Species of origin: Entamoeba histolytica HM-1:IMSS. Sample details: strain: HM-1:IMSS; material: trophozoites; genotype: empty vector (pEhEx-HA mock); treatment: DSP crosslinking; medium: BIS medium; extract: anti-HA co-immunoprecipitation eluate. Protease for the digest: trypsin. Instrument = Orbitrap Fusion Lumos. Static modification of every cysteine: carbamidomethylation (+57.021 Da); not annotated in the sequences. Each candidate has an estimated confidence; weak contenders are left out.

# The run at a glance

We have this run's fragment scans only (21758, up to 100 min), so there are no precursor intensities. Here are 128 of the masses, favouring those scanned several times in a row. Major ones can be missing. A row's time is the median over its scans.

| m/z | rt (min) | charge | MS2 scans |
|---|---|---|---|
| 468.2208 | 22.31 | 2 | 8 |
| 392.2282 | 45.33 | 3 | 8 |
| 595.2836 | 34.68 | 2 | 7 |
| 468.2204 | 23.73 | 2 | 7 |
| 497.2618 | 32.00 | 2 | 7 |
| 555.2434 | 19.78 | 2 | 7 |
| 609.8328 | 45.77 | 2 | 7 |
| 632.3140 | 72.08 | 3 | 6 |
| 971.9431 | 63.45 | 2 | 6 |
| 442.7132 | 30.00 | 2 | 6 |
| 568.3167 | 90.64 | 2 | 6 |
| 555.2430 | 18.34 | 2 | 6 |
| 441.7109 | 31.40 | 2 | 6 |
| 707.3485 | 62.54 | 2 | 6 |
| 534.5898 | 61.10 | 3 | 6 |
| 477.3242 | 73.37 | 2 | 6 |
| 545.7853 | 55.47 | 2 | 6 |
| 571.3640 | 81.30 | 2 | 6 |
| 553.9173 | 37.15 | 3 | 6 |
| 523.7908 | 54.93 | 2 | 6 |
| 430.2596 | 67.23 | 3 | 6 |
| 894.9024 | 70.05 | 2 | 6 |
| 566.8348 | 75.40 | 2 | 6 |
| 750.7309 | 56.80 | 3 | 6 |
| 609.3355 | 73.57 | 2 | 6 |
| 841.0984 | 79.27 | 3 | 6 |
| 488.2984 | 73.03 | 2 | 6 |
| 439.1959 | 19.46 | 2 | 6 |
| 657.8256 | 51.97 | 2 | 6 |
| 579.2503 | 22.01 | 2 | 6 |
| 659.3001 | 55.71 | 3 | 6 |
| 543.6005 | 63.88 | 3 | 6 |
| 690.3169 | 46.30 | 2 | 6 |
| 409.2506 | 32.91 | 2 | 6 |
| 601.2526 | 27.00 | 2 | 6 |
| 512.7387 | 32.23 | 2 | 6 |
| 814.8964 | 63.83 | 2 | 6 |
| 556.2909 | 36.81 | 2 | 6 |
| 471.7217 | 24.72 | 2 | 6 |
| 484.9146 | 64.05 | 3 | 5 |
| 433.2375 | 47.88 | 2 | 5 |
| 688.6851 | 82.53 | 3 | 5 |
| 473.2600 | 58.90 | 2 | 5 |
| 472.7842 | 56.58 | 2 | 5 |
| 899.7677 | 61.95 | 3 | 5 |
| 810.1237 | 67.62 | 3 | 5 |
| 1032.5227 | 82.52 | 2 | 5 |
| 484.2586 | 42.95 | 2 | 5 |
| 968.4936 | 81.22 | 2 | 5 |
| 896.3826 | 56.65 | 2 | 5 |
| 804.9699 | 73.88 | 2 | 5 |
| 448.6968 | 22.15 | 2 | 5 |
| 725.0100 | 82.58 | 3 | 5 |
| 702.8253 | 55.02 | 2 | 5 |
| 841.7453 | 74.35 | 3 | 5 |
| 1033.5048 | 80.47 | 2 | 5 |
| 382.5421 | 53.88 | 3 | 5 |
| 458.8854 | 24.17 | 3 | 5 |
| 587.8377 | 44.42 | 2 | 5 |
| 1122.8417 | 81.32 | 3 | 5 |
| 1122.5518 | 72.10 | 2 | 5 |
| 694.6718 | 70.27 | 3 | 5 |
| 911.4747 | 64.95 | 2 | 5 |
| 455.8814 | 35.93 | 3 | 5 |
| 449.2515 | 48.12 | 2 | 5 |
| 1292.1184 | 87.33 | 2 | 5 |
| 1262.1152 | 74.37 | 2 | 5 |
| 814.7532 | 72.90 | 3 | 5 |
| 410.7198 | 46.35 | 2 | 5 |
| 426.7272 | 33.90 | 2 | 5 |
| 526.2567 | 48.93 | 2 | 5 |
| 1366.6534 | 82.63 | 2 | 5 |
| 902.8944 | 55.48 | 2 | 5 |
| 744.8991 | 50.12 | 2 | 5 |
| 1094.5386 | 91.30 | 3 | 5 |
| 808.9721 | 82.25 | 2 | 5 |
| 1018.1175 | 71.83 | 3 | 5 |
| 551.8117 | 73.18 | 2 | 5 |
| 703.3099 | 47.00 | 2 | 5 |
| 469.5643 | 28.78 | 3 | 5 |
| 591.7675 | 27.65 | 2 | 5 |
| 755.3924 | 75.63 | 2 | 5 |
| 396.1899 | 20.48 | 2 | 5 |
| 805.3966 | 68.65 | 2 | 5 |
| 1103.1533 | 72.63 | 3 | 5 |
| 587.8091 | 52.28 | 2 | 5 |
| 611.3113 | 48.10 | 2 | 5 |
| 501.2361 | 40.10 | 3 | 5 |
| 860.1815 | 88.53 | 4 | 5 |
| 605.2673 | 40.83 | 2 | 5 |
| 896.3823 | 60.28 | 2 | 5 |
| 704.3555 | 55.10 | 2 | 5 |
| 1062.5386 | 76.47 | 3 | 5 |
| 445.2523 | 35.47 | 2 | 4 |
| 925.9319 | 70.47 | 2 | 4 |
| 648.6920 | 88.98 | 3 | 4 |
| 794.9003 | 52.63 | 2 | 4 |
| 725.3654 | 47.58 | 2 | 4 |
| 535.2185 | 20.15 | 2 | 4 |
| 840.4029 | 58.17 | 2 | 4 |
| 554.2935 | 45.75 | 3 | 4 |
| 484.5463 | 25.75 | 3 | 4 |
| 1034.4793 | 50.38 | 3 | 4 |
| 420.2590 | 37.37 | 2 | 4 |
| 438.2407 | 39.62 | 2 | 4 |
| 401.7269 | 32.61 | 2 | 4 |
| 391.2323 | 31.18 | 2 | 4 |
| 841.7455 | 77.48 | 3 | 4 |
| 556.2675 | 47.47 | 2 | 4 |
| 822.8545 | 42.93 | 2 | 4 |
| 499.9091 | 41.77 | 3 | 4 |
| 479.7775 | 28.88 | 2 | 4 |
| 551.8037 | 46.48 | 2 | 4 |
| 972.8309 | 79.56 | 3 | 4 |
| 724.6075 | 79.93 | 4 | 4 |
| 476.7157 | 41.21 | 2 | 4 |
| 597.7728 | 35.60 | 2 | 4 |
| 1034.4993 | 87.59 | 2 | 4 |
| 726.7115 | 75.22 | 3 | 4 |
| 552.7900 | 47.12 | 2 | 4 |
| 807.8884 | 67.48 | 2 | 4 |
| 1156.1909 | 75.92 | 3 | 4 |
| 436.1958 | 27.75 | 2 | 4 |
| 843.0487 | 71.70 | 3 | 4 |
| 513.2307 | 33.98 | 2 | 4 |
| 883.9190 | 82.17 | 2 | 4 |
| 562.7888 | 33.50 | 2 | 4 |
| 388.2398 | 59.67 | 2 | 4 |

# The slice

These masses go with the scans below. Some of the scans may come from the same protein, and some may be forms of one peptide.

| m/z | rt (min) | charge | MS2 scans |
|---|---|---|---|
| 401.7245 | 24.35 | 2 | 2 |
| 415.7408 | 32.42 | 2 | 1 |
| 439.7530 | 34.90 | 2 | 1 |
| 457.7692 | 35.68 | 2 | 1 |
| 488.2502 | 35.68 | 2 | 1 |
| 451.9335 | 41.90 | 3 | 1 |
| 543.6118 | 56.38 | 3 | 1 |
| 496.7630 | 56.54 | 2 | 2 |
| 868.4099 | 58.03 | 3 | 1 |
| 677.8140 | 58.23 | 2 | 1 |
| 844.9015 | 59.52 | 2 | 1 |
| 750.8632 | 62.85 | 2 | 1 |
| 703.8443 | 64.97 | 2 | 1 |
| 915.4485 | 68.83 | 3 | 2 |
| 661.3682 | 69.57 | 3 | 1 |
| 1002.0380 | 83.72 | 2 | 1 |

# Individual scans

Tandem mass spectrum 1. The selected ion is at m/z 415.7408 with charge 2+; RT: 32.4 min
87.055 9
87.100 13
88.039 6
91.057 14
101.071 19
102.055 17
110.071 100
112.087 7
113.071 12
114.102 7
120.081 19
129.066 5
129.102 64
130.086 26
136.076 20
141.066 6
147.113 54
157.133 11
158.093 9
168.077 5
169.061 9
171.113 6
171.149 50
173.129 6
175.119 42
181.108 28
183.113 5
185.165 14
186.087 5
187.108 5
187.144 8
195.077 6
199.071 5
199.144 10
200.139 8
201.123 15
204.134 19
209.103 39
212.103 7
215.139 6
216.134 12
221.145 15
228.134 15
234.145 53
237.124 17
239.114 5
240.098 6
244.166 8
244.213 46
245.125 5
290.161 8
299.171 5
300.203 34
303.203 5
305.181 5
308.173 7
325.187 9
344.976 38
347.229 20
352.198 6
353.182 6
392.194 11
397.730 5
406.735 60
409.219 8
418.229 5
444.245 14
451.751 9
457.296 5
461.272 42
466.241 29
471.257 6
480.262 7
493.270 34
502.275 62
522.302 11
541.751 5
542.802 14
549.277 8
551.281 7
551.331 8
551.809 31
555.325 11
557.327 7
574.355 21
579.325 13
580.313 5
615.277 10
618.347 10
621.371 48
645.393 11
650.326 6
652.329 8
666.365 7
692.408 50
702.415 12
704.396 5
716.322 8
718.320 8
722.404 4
Best hit: QGALNLSK 0.99
Peak annotations:
147.113 → y1
234.145 → y2
347.229 → y3
461.272 → y4
574.355 → y5
645.393 → y6
702.415 → y7
186.087 → b2
129.102 → y1-H2O
130.086 → y1-NH3
216.134 → y2-H2O
444.245 → y4-NH3
557.327 → y5-NH3
168.077 → b2-H2O
169.061 → b2-NH3
239.114 → b3-H2O
240.098 → b3-NH3
352.198 → b4-H2O
353.182 → b4-NH3
466.241 → b5-H2O
579.325 → b6-H2O
580.313 → b6-NH3
101.071 → a1
158.093 → a2
406.735 → prec-H2O^2
299.171 → int(ALN)
87.055 → imm N

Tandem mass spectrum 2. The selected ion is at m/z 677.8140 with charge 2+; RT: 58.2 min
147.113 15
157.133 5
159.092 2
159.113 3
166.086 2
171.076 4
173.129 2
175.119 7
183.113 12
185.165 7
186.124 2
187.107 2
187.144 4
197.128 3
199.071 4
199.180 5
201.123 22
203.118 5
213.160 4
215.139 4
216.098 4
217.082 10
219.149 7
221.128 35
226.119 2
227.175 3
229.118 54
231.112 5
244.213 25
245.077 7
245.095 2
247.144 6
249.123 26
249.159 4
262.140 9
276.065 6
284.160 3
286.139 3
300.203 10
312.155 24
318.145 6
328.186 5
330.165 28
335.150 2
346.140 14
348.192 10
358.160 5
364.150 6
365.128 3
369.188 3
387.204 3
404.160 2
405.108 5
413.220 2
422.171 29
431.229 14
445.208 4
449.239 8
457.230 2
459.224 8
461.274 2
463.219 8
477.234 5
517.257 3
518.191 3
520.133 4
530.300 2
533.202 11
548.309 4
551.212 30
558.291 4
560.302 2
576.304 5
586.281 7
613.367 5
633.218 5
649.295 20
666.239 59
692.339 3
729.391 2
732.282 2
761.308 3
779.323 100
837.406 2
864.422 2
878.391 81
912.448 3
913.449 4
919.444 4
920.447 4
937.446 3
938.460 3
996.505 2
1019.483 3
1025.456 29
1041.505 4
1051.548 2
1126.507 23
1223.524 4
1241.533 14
Best hit: LDTFVIDECDK 0.99
Peak annotations:
147.113 → y1
262.140 → y2
422.171 → y3
551.212 → y4
666.239 → y5
779.323 → y6
878.391 → y7
1025.456 → y8
1126.507 → y9
1241.533 → y10
229.118 → b2
330.165 → b3
477.234 → b4
576.304 → b5
404.160 → y3-H2O
533.202 → y4-H2O
761.308 → y6-H2O
1223.524 → y10-H2O
312.155 → b3-H2O
459.224 → b4-H2O
558.291 → b5-H2O
201.123 → a2
449.239 → a4
548.309 → a5
185.165 → int(VI-CO)
199.071 → int(DT-H2O)
213.160 → int(VI)
217.082 → int(DT)
219.149 → int(FV-CO)
221.128 → int(TF-CO)
231.112 → int(TF-H2O)
245.077 → int(DE)
247.144 → int(FV)
249.123 → int(TF)
276.065 → int(CD)
328.186 → int(VID)
346.140 → int(DTF-H2O)
348.192 → int(TFV)
358.160 → int(IDE)
364.150 → int(DTF)
405.108 → int(DEC)
457.230 → int(VIDE)
461.274 → int(TFVI)
463.219 → int(DTFV)
518.191 → int(IDEC)
520.133 → int(DECD)

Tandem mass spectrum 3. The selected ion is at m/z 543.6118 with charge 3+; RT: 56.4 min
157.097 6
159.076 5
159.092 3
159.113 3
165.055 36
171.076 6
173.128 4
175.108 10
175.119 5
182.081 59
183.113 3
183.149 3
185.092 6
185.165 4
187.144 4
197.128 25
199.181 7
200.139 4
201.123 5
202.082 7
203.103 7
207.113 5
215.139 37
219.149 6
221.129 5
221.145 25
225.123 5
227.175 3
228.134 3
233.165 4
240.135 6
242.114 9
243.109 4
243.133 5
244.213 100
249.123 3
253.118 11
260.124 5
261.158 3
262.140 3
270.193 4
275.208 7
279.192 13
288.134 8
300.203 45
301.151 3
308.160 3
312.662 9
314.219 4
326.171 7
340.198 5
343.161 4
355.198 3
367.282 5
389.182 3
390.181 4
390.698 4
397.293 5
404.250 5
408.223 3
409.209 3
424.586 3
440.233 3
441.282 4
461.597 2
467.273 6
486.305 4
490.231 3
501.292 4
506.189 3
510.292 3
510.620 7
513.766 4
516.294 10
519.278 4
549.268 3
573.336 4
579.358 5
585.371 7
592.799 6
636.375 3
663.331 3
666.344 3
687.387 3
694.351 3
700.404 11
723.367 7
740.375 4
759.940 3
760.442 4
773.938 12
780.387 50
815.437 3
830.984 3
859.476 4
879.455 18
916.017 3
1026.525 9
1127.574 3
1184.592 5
Best hit: EITTGTFVGGFDEKK 0.99
Peak annotations:
275.208 → y2
404.250 → y3
519.278 → y4
666.344 → y5
723.367 → y6
780.387 → y7
390.698 → y7^2
879.455 → y8
440.233 → y8^2
1026.525 → y9
513.766 → y9^2
1127.574 → y10
1184.592 → y11
592.799 → y11^2
243.133 → b2
225.123 → b2-H2O
326.171 → b3-H2O
215.139 → a2
242.114 → int(TTG-H2O)
260.124 → int(TTG)

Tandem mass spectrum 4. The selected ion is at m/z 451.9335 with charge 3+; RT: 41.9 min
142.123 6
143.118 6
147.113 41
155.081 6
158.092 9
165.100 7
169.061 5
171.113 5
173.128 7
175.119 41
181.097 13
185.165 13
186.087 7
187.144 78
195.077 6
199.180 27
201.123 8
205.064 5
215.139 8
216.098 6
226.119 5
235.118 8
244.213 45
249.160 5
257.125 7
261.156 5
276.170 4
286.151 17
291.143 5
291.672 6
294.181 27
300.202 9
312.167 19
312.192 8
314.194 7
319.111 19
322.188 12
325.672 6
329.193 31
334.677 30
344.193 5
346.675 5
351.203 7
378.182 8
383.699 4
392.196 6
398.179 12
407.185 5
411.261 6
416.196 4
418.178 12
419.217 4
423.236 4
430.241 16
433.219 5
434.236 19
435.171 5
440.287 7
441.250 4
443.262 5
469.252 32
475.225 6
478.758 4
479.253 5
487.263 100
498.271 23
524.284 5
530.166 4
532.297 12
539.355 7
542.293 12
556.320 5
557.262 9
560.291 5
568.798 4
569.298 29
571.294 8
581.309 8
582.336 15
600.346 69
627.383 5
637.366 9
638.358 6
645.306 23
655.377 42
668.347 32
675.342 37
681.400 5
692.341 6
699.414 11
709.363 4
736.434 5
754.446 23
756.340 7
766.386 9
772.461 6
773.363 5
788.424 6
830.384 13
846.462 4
Best hit: TNKPTIVIGTPGR 0.99
Peak annotations:
175.119 → y1
329.193 → y3
165.100 → y3^2
430.241 → y4
487.263 → y5
600.346 → y6
699.414 → y7
216.098 → b2
344.193 → b3
441.250 → b4
542.293 → b5
655.377 → b6
754.446 → b7
158.092 → y1-NH3
312.167 → y3-NH3
469.252 → y5-H2O
582.336 → y6-H2O
291.672 → y6-H2O^2
681.400 → y7-H2O
423.236 → b4-H2O
524.284 → b5-H2O
637.366 → b6-H2O
736.434 → b7-H2O
627.383 → a6
312.192 → int(PTI)
411.261 → int(PTIV)
440.287 → int(KPTI)
Apparently also in the isolation window: AGQM[+15.9949]GFFK [z=2] - y1 147.113, b3 257.125, y2 294.181, y4 498.271, y5 645.306, y6 773.363, y7 830.384

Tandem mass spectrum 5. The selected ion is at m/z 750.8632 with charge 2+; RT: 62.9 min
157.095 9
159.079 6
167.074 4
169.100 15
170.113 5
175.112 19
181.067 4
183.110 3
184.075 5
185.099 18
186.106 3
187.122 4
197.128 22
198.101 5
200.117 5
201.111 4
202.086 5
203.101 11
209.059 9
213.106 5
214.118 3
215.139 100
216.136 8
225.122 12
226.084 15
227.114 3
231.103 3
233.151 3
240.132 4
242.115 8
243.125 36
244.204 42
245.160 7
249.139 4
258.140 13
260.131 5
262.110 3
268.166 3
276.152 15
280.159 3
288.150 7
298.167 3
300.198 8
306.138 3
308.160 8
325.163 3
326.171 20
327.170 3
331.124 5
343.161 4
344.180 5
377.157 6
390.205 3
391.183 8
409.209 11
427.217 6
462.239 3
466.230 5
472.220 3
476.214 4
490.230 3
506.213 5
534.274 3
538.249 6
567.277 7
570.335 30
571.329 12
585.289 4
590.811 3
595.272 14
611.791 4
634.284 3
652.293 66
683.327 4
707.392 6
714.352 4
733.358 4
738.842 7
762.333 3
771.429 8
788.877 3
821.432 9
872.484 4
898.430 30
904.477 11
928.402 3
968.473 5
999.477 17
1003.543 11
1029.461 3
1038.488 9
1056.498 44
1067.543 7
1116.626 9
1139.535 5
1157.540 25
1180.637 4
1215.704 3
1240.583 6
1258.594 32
Against scan 3, the neutral mass is about 128.10 Da lighter. Moved by the same mass: that scan's y3 to 276.152 (y2 here), y4 to 391.183 (y3 here), y5 to 538.249 (y4 here), y6 to 595.272 (y5 here), y7 to 652.293 (y6 here).
Best hit: EITTGTFVGGFDEK 0.99
Peak annotations:
276.152 → y2
391.183 → y3
538.249 → y4
595.272 → y5
652.293 → y6
898.430 → y8
999.477 → y9
1056.498 → y10
1157.540 → y11
1258.594 → y12
344.180 → b3
634.284 → y6-H2O
1038.488 → y10-H2O
1139.535 → y11-H2O
1240.583 → y12-H2O
225.122 → b2-H2O
326.171 → b3-H2O
427.217 → b4-H2O
585.289 → b6-H2O
215.139 → a2
157.095 → int(VG)
203.101 → int(TT)
214.118 → int(VGG)

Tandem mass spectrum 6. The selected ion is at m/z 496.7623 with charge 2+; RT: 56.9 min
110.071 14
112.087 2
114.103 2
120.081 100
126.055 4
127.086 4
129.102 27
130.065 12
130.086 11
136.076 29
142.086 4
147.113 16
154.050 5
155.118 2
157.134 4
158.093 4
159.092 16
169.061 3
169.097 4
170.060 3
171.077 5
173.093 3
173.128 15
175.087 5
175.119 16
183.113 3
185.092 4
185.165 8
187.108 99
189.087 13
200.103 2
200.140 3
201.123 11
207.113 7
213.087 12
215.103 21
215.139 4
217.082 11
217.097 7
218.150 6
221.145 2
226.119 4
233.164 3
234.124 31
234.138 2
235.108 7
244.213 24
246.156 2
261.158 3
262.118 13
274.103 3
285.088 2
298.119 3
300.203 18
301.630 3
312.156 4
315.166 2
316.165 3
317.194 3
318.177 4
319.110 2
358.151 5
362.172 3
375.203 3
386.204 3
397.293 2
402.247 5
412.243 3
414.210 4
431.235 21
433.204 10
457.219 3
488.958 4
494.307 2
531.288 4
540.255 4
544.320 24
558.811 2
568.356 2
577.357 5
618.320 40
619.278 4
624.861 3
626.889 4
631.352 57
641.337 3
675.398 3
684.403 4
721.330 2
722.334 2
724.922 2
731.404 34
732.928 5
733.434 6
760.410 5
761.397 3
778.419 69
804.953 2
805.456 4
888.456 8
Best hit: DVFSLNAAR 0.99
Peak annotations:
175.119 → y1
246.156 → y2
317.194 → y3
431.235 → y4
544.320 → y5
631.352 → y6
778.419 → y7
215.103 → b2
362.172 → b3
158.093 → y1-NH3
414.210 → y4-NH3
760.410 → y7-H2O
761.397 → y7-NH3
187.108 → a2
173.128 → int(SL-CO)
183.113 → int(SL-H2O)
201.123 → int(SL)
207.113 → int(FS-CO)
217.097 → int(FS-H2O)
235.108 → int(FS)
315.166 → int(SLN)
386.204 → int(SLNA)
112.087 → imm R-NH3
120.081 → imm F

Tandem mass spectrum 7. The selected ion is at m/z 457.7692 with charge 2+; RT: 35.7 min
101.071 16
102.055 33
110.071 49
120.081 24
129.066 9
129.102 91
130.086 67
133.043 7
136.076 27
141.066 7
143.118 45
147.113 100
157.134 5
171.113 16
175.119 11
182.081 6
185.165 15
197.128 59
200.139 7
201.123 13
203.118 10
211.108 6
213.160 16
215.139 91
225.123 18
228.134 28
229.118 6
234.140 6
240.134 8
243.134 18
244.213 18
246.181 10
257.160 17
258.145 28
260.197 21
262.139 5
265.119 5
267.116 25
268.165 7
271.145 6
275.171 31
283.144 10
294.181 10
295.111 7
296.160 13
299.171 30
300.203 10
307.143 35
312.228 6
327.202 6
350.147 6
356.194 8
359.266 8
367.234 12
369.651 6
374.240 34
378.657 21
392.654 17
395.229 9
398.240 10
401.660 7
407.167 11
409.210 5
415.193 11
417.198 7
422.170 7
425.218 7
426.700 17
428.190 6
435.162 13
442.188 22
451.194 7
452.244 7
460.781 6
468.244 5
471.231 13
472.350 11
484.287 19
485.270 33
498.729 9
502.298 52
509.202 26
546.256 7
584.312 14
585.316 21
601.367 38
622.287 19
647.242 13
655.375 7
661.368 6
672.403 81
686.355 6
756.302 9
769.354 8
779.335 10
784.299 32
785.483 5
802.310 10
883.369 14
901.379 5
Best hit: ELAVQVQK 0.99
Peak annotations:
147.113 → y1
275.171 → y2
374.240 → y3
502.298 → y4
601.367 → y5
672.403 → y6
785.483 → y7
243.134 → b2
129.102 → y1-H2O
130.086 → y1-NH3
257.160 → y2-H2O
258.145 → y2-NH3
484.287 → y4-H2O
485.270 → y4-NH3
655.375 → y6-NH3
225.123 → b2-H2O
296.160 → b3-H2O
395.229 → b4-H2O
102.055 → a1
215.139 → a2
299.171 → int(AVQ)
327.202 → int(VQV)
356.194 → int(QVQ)
398.240 → int(AVQV)
101.071 → imm Q
Apparently also in the isolation window: M[+15.9949]FLSDCK [z=2] - b2 295.111, y2 307.143, y3 422.170, y4 509.202, y5 622.287, y6 769.354

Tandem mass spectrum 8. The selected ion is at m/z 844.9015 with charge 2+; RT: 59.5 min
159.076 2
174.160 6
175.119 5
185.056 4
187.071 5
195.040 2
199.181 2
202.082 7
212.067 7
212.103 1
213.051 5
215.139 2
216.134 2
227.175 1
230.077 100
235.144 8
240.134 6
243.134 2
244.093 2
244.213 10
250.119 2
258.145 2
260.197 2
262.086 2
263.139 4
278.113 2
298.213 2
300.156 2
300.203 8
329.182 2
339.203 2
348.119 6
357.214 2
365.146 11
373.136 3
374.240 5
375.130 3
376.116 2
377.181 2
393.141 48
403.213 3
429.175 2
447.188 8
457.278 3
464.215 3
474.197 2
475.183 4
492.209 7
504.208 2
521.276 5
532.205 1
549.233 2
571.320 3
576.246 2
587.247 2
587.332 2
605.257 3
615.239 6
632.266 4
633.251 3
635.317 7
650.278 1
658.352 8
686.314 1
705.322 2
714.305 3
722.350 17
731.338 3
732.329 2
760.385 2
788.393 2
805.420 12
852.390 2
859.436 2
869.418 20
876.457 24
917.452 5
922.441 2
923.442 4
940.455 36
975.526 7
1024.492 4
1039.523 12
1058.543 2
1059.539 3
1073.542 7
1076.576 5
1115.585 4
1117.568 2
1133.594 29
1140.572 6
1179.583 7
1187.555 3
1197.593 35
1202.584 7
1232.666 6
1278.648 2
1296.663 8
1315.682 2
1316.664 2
Best hit: DNYVGTVAFSNM[+15.9949]NLK 0.99
Peak annotations:
260.197 → y2
374.240 → y3
521.276 → y4
635.317 → y5
722.350 → y6
869.418 → y7
940.455 → y8
1039.523 → y9
1140.572 → y10
1197.593 → y11
1296.663 → y12
230.077 → b2
393.141 → b3
492.209 → b4
549.233 → b5
650.278 → b6
357.214 → y3-NH3
457.278 → y4-CH4SO
571.320 → y5-CH4SO
658.352 → y6-CH4SO
705.322 → y6-NH3
805.420 → y7-CH4SO
852.390 → y7-NH3
876.457 → y8-CH4SO
922.441 → y8-H2O
975.526 → y9-CH4SO
1076.576 → y10-CH4SO
1133.594 → y11-CH4SO
1179.583 → y11-H2O
1232.666 → y12-CH4SO
1278.648 → y12-H2O
212.067 → b2-H2O
213.051 → b2-NH3
375.130 → b3-H2O
376.116 → b3-NH3
474.197 → b4-H2O
475.183 → b4-NH3
532.205 → b5-NH3
632.266 → b6-H2O
633.251 → b6-NH3
731.338 → b7-H2O
202.082 → a2
365.146 → a3
464.215 → a4
159.076 → int(GT)
235.144 → int(YV-CO)
240.134 → int(VGT-H2O)
250.119 → int(NY-CO)
258.145 → int(VGT)
262.086 → int(NM[+15.9949])
263.139 → int(YV)
278.113 → int(NY)
329.182 → int(GTVA)
377.181 → int(NYV)

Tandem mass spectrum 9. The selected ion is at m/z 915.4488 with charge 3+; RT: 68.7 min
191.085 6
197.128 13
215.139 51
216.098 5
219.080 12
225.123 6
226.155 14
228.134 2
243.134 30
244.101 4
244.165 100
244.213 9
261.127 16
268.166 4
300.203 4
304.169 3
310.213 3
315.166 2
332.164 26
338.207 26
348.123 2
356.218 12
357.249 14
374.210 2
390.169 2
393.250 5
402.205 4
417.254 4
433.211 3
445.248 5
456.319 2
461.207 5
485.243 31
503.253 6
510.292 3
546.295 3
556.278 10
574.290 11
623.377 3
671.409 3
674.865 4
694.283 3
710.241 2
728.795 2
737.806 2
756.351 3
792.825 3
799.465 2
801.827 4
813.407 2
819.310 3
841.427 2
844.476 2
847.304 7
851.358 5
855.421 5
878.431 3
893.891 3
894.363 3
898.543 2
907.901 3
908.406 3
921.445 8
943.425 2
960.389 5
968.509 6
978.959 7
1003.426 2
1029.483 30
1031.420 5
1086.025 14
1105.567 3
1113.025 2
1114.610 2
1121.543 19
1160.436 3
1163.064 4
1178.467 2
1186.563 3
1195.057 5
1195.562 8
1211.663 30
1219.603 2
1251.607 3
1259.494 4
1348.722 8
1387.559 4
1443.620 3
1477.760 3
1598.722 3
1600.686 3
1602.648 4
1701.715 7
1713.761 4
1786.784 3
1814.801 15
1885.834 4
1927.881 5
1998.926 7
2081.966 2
Best hit: EILM[+15.9949]AITDCGFEHPSEVQSQVIPK 0.99
Peak annotations:
244.165 → y2
357.249 → y3
456.319 → y4
671.409 → y6
799.465 → y7
898.543 → y8
1114.610 → y10
1211.663 → y11
1348.722 → y12
674.865 → y12^2
1477.760 → y13
841.427 → y15^2
921.445 → y16^2
978.959 → y17^2
1029.483 → y18^2
1086.025 → y19^2
1121.543 → y20^2
1195.057 → y21^2
1251.607 → y22^2
243.134 → b2
356.218 → b3
503.253 → b4
574.290 → b5
226.155 → y2-H2O
1113.025 → y20-NH3^2
1163.064 → y21-CH4SO^2
1219.603 → y22-CH4SO^2
225.123 → b2-H2O
338.207 → b3-H2O
485.243 → b4-H2O
510.292 → b5-CH4SO
556.278 → b5-H2O
623.377 → b6-CH4SO
215.139 → a2
546.295 → a5
191.085 → int(M[+15.9949]A-CO)
216.098 → int(QS)
219.080 → int(M[+15.9949]A)
228.134 → int(VQ)
261.127 → int(LM[+15.9949])
310.213 → int(VIP)
315.166 → int(VQS)
332.164 → int(LM[+15.9949]A)
374.210 → int(ILM[+15.9949])
433.211 → int(M[+15.9949]AIT)
445.248 → int(ILM[+15.9949]A)
1195.562 → y21^2 M+1

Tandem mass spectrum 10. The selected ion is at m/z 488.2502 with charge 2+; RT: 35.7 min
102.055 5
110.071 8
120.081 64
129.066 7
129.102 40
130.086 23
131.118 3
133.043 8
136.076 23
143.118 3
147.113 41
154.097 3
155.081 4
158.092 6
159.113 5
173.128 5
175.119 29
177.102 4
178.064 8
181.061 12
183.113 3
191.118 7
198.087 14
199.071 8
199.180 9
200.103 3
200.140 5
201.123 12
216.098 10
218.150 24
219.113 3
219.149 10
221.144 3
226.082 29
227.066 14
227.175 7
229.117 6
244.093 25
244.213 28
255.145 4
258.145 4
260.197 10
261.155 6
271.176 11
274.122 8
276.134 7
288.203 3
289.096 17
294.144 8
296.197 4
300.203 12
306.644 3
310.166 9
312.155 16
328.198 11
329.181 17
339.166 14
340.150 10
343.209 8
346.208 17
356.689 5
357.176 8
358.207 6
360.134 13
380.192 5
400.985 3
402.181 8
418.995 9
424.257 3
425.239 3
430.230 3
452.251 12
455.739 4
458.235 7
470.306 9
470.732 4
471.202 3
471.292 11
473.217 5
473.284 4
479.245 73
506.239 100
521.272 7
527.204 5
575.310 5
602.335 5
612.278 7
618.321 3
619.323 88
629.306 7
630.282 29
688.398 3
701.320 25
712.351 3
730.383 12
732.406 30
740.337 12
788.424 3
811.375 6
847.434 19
Best hit: QDILCQAK 0.99
Peak annotations:
147.113 → y1
218.150 → y2
346.208 → y3
506.239 → y4
619.323 → y5
310.166 → y5^2
732.406 → y6
847.434 → y7
244.093 → b2
357.176 → b3
129.102 → y1-H2O
130.086 → y1-NH3
200.140 → y2-H2O
201.123 → y2-NH3
328.198 → y3-H2O
226.082 → b2-H2O
227.066 → b2-NH3
339.166 → b3-H2O
340.150 → b3-NH3
452.251 → b4-H2O
612.278 → b5-H2O
740.337 → b6-H2O
811.375 → b7-H2O
216.098 → a2
329.181 → a3
479.245 → prec-H2O^2
199.180 → int(IL-CO)
200.103 → int(QA)
227.175 → int(IL)
229.117 → int(DI)
274.122 → int(LC)
289.096 → int(CQ)
360.134 → int(CQA)
402.181 → int(LCQ)
473.217 → int(LCQA)
133.043 → imm C(cam)

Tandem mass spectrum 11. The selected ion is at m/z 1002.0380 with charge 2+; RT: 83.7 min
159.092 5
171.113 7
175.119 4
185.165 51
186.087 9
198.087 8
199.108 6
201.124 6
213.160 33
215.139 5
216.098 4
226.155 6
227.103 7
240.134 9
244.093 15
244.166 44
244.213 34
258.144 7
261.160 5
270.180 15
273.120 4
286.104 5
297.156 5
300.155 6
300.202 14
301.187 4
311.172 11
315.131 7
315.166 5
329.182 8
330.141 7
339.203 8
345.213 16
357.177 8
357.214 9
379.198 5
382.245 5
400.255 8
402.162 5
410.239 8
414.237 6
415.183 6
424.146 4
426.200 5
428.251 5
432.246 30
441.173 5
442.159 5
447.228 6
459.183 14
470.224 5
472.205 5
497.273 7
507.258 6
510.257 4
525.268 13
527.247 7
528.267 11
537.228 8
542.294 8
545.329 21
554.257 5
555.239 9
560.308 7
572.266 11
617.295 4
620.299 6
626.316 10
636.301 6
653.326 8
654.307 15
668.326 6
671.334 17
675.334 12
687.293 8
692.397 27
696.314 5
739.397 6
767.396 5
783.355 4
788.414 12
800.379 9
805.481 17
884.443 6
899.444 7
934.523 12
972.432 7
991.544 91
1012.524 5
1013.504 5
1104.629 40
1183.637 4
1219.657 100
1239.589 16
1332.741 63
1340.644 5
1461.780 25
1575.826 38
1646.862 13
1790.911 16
Best hit: VLGSANEIDIGEIFISTPK 0.99
Peak annotations:
244.166 → y2
345.213 → y3
432.246 → y4
545.329 → y5
692.397 → y6
805.481 → y7
934.523 → y8
991.544 → y9
1104.629 → y10
1219.657 → y11
1332.741 → y12
1461.780 → y13
1575.826 → y14
788.414 → y14^2
1646.862 → y15
1790.911 → y17
213.160 → b2
270.180 → b3
357.214 → b4
428.251 → b5
542.294 → b6
671.334 → b7
899.444 → b9
1012.524 → b10
226.155 → y2-H2O
414.237 → y4-H2O
339.203 → b4-H2O
410.239 → b5-H2O
525.268 → b6-NH3
653.326 → b7-H2O
654.307 → b7-NH3
767.396 → b8-NH3
185.165 → a2
400.255 → a5
171.113 → int(LG)
186.087 → int(AN)
198.087 → int(GSA-H2O)
199.108 → int(TP)
201.124 → int(IS)
216.098 → int(GSA)
240.134 → int(LGS-H2O)
244.093 → int(NE)
258.144 → int(LGS)
261.160 → int(IF)
273.120 → int(SAN)
300.155 → int(IGE)
315.131 → int(ANE)
329.182 → int(LGSA)
330.141 → int(GSAN)
357.177 → int(NEI)
402.162 → int(SANE)
415.183 → int(DIGE)
472.205 → int(NEID)

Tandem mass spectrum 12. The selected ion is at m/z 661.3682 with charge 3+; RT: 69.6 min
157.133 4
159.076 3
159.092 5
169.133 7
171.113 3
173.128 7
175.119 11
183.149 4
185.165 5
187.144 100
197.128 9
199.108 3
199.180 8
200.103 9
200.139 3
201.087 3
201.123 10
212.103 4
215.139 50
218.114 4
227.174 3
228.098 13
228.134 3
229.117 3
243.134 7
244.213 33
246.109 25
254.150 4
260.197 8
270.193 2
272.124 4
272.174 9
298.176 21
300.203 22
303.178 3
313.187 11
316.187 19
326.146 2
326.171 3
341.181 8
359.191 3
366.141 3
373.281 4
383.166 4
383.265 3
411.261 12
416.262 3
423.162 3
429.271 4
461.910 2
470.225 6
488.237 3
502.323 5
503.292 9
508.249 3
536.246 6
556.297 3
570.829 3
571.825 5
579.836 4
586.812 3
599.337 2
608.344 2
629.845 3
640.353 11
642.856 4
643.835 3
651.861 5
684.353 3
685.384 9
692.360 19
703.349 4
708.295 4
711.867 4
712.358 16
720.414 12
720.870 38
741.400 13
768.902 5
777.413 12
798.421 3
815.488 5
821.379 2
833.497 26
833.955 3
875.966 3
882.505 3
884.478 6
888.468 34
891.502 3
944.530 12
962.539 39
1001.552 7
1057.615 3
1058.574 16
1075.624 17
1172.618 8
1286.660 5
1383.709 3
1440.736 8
Best hit: TITLIGPNNGIFTHSLQR 0.99
Peak annotations:
175.119 → y1
303.178 → y2
416.262 → y3
503.292 → y4
640.353 → y5
741.400 → y6
888.468 → y7
1001.552 → y8
1058.574 → y9
1172.618 → y10
586.812 → y10^2
1286.660 → y11
643.835 → y11^2
1383.709 → y12
692.360 → y12^2
1440.736 → y13
720.870 → y13^2
777.413 → y14^2
833.955 → y15^2
884.478 → y16^2
215.139 → b2
316.187 → b3
429.271 → b4
711.867 → y13-H2O^2
712.358 → y13-NH3^2
768.902 → y14-NH3^2
875.966 → y16-NH3^2
197.128 → b2-H2O
298.176 → b3-H2O
411.261 → b4-H2O
187.144 → a2
171.113 → int(IG)
173.128 → int(SL-CO)
199.180 → int(LI-CO)
201.123 → int(SL)
212.103 → int(PN)
227.174 → int(LI)
326.146 → int(PNN)
383.166 → int(GPNN)

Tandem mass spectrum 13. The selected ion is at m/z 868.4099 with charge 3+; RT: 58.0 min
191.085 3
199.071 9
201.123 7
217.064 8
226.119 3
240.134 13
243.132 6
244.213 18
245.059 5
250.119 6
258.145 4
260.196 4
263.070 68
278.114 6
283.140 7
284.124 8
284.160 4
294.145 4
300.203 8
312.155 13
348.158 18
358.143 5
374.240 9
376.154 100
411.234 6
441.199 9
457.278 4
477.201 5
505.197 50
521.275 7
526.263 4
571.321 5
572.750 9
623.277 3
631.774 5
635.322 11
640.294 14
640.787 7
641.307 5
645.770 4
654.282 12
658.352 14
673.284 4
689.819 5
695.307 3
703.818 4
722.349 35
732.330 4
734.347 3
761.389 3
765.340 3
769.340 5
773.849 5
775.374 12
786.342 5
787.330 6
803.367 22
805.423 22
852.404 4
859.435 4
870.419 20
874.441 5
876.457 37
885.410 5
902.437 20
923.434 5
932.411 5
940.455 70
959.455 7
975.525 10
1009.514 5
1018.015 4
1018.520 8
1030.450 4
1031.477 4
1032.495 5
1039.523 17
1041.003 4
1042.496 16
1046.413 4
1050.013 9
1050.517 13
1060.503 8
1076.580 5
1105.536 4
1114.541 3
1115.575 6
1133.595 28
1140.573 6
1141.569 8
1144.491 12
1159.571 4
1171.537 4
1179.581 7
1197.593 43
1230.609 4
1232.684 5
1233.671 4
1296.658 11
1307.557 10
Compared with scan 8, the neutral mass is about 914.42 Da heavier. Shared peaks include that scan's y4, y5, y6, y8, y9, y10, y11 and y12. Shifted by that mass: scan 8's b2 to 1144.491 (b10 here), b3 to 1307.557 (b11 here).
Best hit: M[+15.9949]DIEPANKDNYVGTVAFSNM[+15.9949]NLK 0.99
Peak annotations:
260.196 → y2
374.240 → y3
521.275 → y4
635.322 → y5
722.349 → y6
940.455 → y8
1039.523 → y9
1140.573 → y10
1197.593 → y11
1296.658 → y12
1050.013 → y19^2
1114.541 → y20^2
263.070 → b2
376.154 → b3
505.197 → b4
673.284 → b6
787.330 → b7
1030.450 → b9
1144.491 → b10
572.750 → b10^2
1307.557 → b11
654.282 → b11^2
703.818 → b12^2
732.330 → b13^2
457.278 → y4-CH4SO
571.321 → y5-CH4SO
658.352 → y6-CH4SO
805.423 → y7-CH4SO
876.457 → y8-CH4SO
923.434 → y8-NH3
975.525 → y9-CH4SO
1076.580 → y10-CH4SO
1133.595 → y11-CH4SO
1179.581 → y11-H2O
1018.015 → y19-CH4SO^2
1041.003 → y19-H2O^2
1105.536 → y20-H2O^2
199.071 → b2-CH4SO
245.059 → b2-H2O
312.155 → b3-CH4SO
358.143 → b3-H2O
441.199 → b4-CH4SO
645.770 → b11-NH3^2
695.307 → b12-NH3^2
773.849 → b14-H2O^2
348.158 → a3
477.201 → a4
201.123 → int(TV)
240.134 → int(VGT-H2O)
243.132 → int(IE)
250.119 → int(NY-CO)
258.145 → int(VGT)
278.114 → int(NY)
283.140 → int(PAN)
411.234 → int(PANK)
526.263 → int(PANKD)
1018.520 → y19-CH4SO^2 M+1
1050.517 → y19^2 M+1
1141.569 → y10 M+1

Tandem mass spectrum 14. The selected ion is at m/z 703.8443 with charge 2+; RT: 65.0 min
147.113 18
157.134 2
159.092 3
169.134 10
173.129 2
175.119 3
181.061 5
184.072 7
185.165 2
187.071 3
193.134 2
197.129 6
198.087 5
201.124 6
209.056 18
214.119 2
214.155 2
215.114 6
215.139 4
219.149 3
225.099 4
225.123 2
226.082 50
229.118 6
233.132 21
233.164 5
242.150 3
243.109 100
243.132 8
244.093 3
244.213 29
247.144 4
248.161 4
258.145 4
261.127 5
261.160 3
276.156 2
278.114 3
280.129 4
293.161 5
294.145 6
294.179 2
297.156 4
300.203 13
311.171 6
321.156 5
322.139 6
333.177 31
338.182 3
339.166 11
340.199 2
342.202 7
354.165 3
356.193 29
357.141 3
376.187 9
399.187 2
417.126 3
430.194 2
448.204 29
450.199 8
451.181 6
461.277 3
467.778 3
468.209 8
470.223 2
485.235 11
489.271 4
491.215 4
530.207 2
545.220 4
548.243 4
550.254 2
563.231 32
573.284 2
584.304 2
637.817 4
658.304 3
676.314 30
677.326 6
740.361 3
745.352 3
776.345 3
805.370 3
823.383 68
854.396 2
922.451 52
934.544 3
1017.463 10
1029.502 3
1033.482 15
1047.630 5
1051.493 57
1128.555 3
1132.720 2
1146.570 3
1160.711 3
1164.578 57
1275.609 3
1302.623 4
Best hit: NQLEVFIDDGEK 0.99
Peak annotations:
147.113 → y1
276.156 → y2
333.177 → y3
448.204 → y4
563.231 → y5
676.314 → y6
823.383 → y7
922.451 → y8
1051.493 → y9
1164.578 → y10
243.109 → b2
356.193 → b3
485.235 → b4
584.304 → b5
258.145 → y2-H2O
430.194 → y4-H2O
545.220 → y5-H2O
658.304 → y6-H2O
805.370 → y7-H2O
1033.482 → y9-H2O
1146.570 → y10-H2O
1275.609 → y11-NH3
637.817 → y11-H2O^2
225.099 → b2-H2O
226.082 → b2-NH3
338.182 → b3-H2O
339.166 → b3-NH3
468.209 → b4-NH3
215.114 → a2
187.071 → int(GE)
201.124 → int(EV-CO)
214.155 → int(QL-CO)
215.139 → int(LE-CO)
219.149 → int(VF-CO)
225.123 → int(LE-H2O)
229.118 → int(EV)
233.164 → int(FI-CO)
242.150 → int(QL)
243.132 → int(LE)
247.144 → int(VF)
261.160 → int(FI)
342.202 → int(LEV)
376.187 → int(EVF)
417.126 → int(DDGE)
489.271 → int(LEVF)
491.215 → int(FIDD)

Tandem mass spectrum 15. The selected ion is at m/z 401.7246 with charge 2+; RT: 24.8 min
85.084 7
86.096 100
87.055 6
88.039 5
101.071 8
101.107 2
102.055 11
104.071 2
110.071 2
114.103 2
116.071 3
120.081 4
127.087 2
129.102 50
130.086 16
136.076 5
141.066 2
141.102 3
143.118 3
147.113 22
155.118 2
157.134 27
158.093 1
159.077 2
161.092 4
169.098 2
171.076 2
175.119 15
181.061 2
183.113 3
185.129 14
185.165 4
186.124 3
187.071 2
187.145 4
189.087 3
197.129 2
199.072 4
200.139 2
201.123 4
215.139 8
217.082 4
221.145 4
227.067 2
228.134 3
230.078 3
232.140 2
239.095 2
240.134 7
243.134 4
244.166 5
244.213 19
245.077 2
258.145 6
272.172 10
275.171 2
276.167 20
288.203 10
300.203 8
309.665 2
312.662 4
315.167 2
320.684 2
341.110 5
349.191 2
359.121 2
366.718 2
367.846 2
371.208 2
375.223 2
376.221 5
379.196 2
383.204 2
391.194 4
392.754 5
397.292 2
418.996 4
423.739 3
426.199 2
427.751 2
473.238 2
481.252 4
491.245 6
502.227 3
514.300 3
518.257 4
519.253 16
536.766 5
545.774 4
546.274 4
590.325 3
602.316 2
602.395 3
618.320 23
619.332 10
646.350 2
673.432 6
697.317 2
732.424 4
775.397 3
Best hit: ALVQDTR 0.80 / other 0.20
Peak annotations:
175.119 → y1
276.167 → y2
391.194 → y3
519.253 → y4
618.320 → y5
309.665 → y5^2
185.129 → b2
158.093 → y1-NH3
502.227 → y4-NH3
157.134 → a2
86.096 → imm L/I
88.039 → imm D
101.071 → imm Q

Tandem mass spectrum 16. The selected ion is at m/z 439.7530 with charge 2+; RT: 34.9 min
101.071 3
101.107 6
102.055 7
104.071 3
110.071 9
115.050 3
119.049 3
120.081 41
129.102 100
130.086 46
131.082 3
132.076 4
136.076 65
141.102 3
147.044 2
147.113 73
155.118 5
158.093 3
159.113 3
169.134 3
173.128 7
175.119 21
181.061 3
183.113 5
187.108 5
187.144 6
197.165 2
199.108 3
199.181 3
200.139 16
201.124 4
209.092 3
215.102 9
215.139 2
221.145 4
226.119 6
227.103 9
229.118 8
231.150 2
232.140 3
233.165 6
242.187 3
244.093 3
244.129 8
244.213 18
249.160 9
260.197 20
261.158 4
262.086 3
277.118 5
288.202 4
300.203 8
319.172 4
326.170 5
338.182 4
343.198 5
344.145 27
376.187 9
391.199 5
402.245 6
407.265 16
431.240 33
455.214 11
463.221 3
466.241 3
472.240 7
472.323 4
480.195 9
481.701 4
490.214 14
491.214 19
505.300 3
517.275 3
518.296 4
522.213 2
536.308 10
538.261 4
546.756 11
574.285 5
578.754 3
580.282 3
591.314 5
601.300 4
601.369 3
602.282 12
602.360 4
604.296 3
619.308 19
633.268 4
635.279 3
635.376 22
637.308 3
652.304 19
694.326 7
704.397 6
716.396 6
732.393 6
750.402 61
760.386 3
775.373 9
Best hit: KDVEFIK 0.99
Peak annotations:
147.113 → y1
260.197 → y2
407.265 → y3
536.308 → y4
635.376 → y5
750.402 → y6
244.129 → b2
343.198 → b3
472.240 → b4
619.308 → b5
732.393 → b6
129.102 → y1-H2O
130.086 → y1-NH3
242.187 → y2-H2O
518.296 → y4-H2O
226.119 → b2-H2O
227.103 → b2-NH3
326.170 → b3-NH3
455.214 → b4-NH3
601.300 → b5-H2O
602.282 → b5-NH3
101.107 → a1
591.314 → a5
704.397 → a6
431.240 → prec-NH3^2
187.108 → int(DV-CO)
201.124 → int(VE-CO)
215.102 → int(DV)
229.118 → int(VE)
233.165 → int(FI-CO)
261.158 → int(FI)
277.118 → int(EF)
344.145 → int(DVE)
376.187 → int(VEF)
491.214 → int(DVEF)
102.055 → imm E
120.081 → imm F

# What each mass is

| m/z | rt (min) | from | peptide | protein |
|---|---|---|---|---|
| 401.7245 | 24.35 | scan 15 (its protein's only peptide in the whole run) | ALVQDTR (uncertain) | Brix domain containing protein (C4LTL2), if the peptide is right (rests on one peptide) |
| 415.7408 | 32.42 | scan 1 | QGALNLSK | RNA helicase (C4LSK1) |
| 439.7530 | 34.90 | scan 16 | KDVEFIK | RNA helicase (C4LSK1) |
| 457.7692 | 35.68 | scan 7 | ELAVQVQK | RNA helicase (C4LSK1) |
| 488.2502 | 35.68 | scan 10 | QDILCQAK | RNA helicase (C4LSK1) |
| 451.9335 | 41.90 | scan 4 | TNKPTIVIGTPGR | RNA helicase (C4LSK1) |
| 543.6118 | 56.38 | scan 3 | EITTGTFVGGFDEKK | RNA helicase (C4LSK1) |
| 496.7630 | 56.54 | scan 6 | DVFSLNAAR | DUF62-containing protein (C4M0V6) |
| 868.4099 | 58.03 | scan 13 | M[+15.9949]DIEPANKDNYVGTVAFSNM[+15.9949]NLK | RNA helicase (C4LSK1) |
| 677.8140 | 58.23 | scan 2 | LDTFVIDECDK | RNA helicase (C4LSK1) |
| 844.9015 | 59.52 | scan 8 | DNYVGTVAFSNM[+15.9949]NLK | RNA helicase (C4LSK1) |
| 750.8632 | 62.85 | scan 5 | EITTGTFVGGFDEK | RNA helicase (C4LSK1) |
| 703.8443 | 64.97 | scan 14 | NQLEVFIDDGEK | RNA helicase (C4LSK1) |
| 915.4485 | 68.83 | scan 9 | EILM[+15.9949]AITDCGFEHPSEVQSQVIPK | RNA helicase (C4LSK1) |
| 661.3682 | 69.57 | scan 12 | TITLIGPNNGIFTHSLQR | DUF62-containing protein (C4M0V6) |
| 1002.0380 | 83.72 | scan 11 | VLGSANEIDIGEIFISTPK | RNA helicase (C4LSK1) |

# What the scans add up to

- Scans 1, 2, 3, 4, 5, 7, 8, 9, 10, 11, 13, 14 and 16: 13 peptides of RNA helicase (EHI_151600, C4LSK1). These scans cover residues 19-41, 43-66, 71-78, 112-119, 135-168, 175-212 and 237-248 of its 419 residues.
- Scans 6 and 12: 2 peptides of DUF62-containing protein (EHI_100370, C4M0V6). These scans cover residues 86-103 and 127-135 of its 248 residues.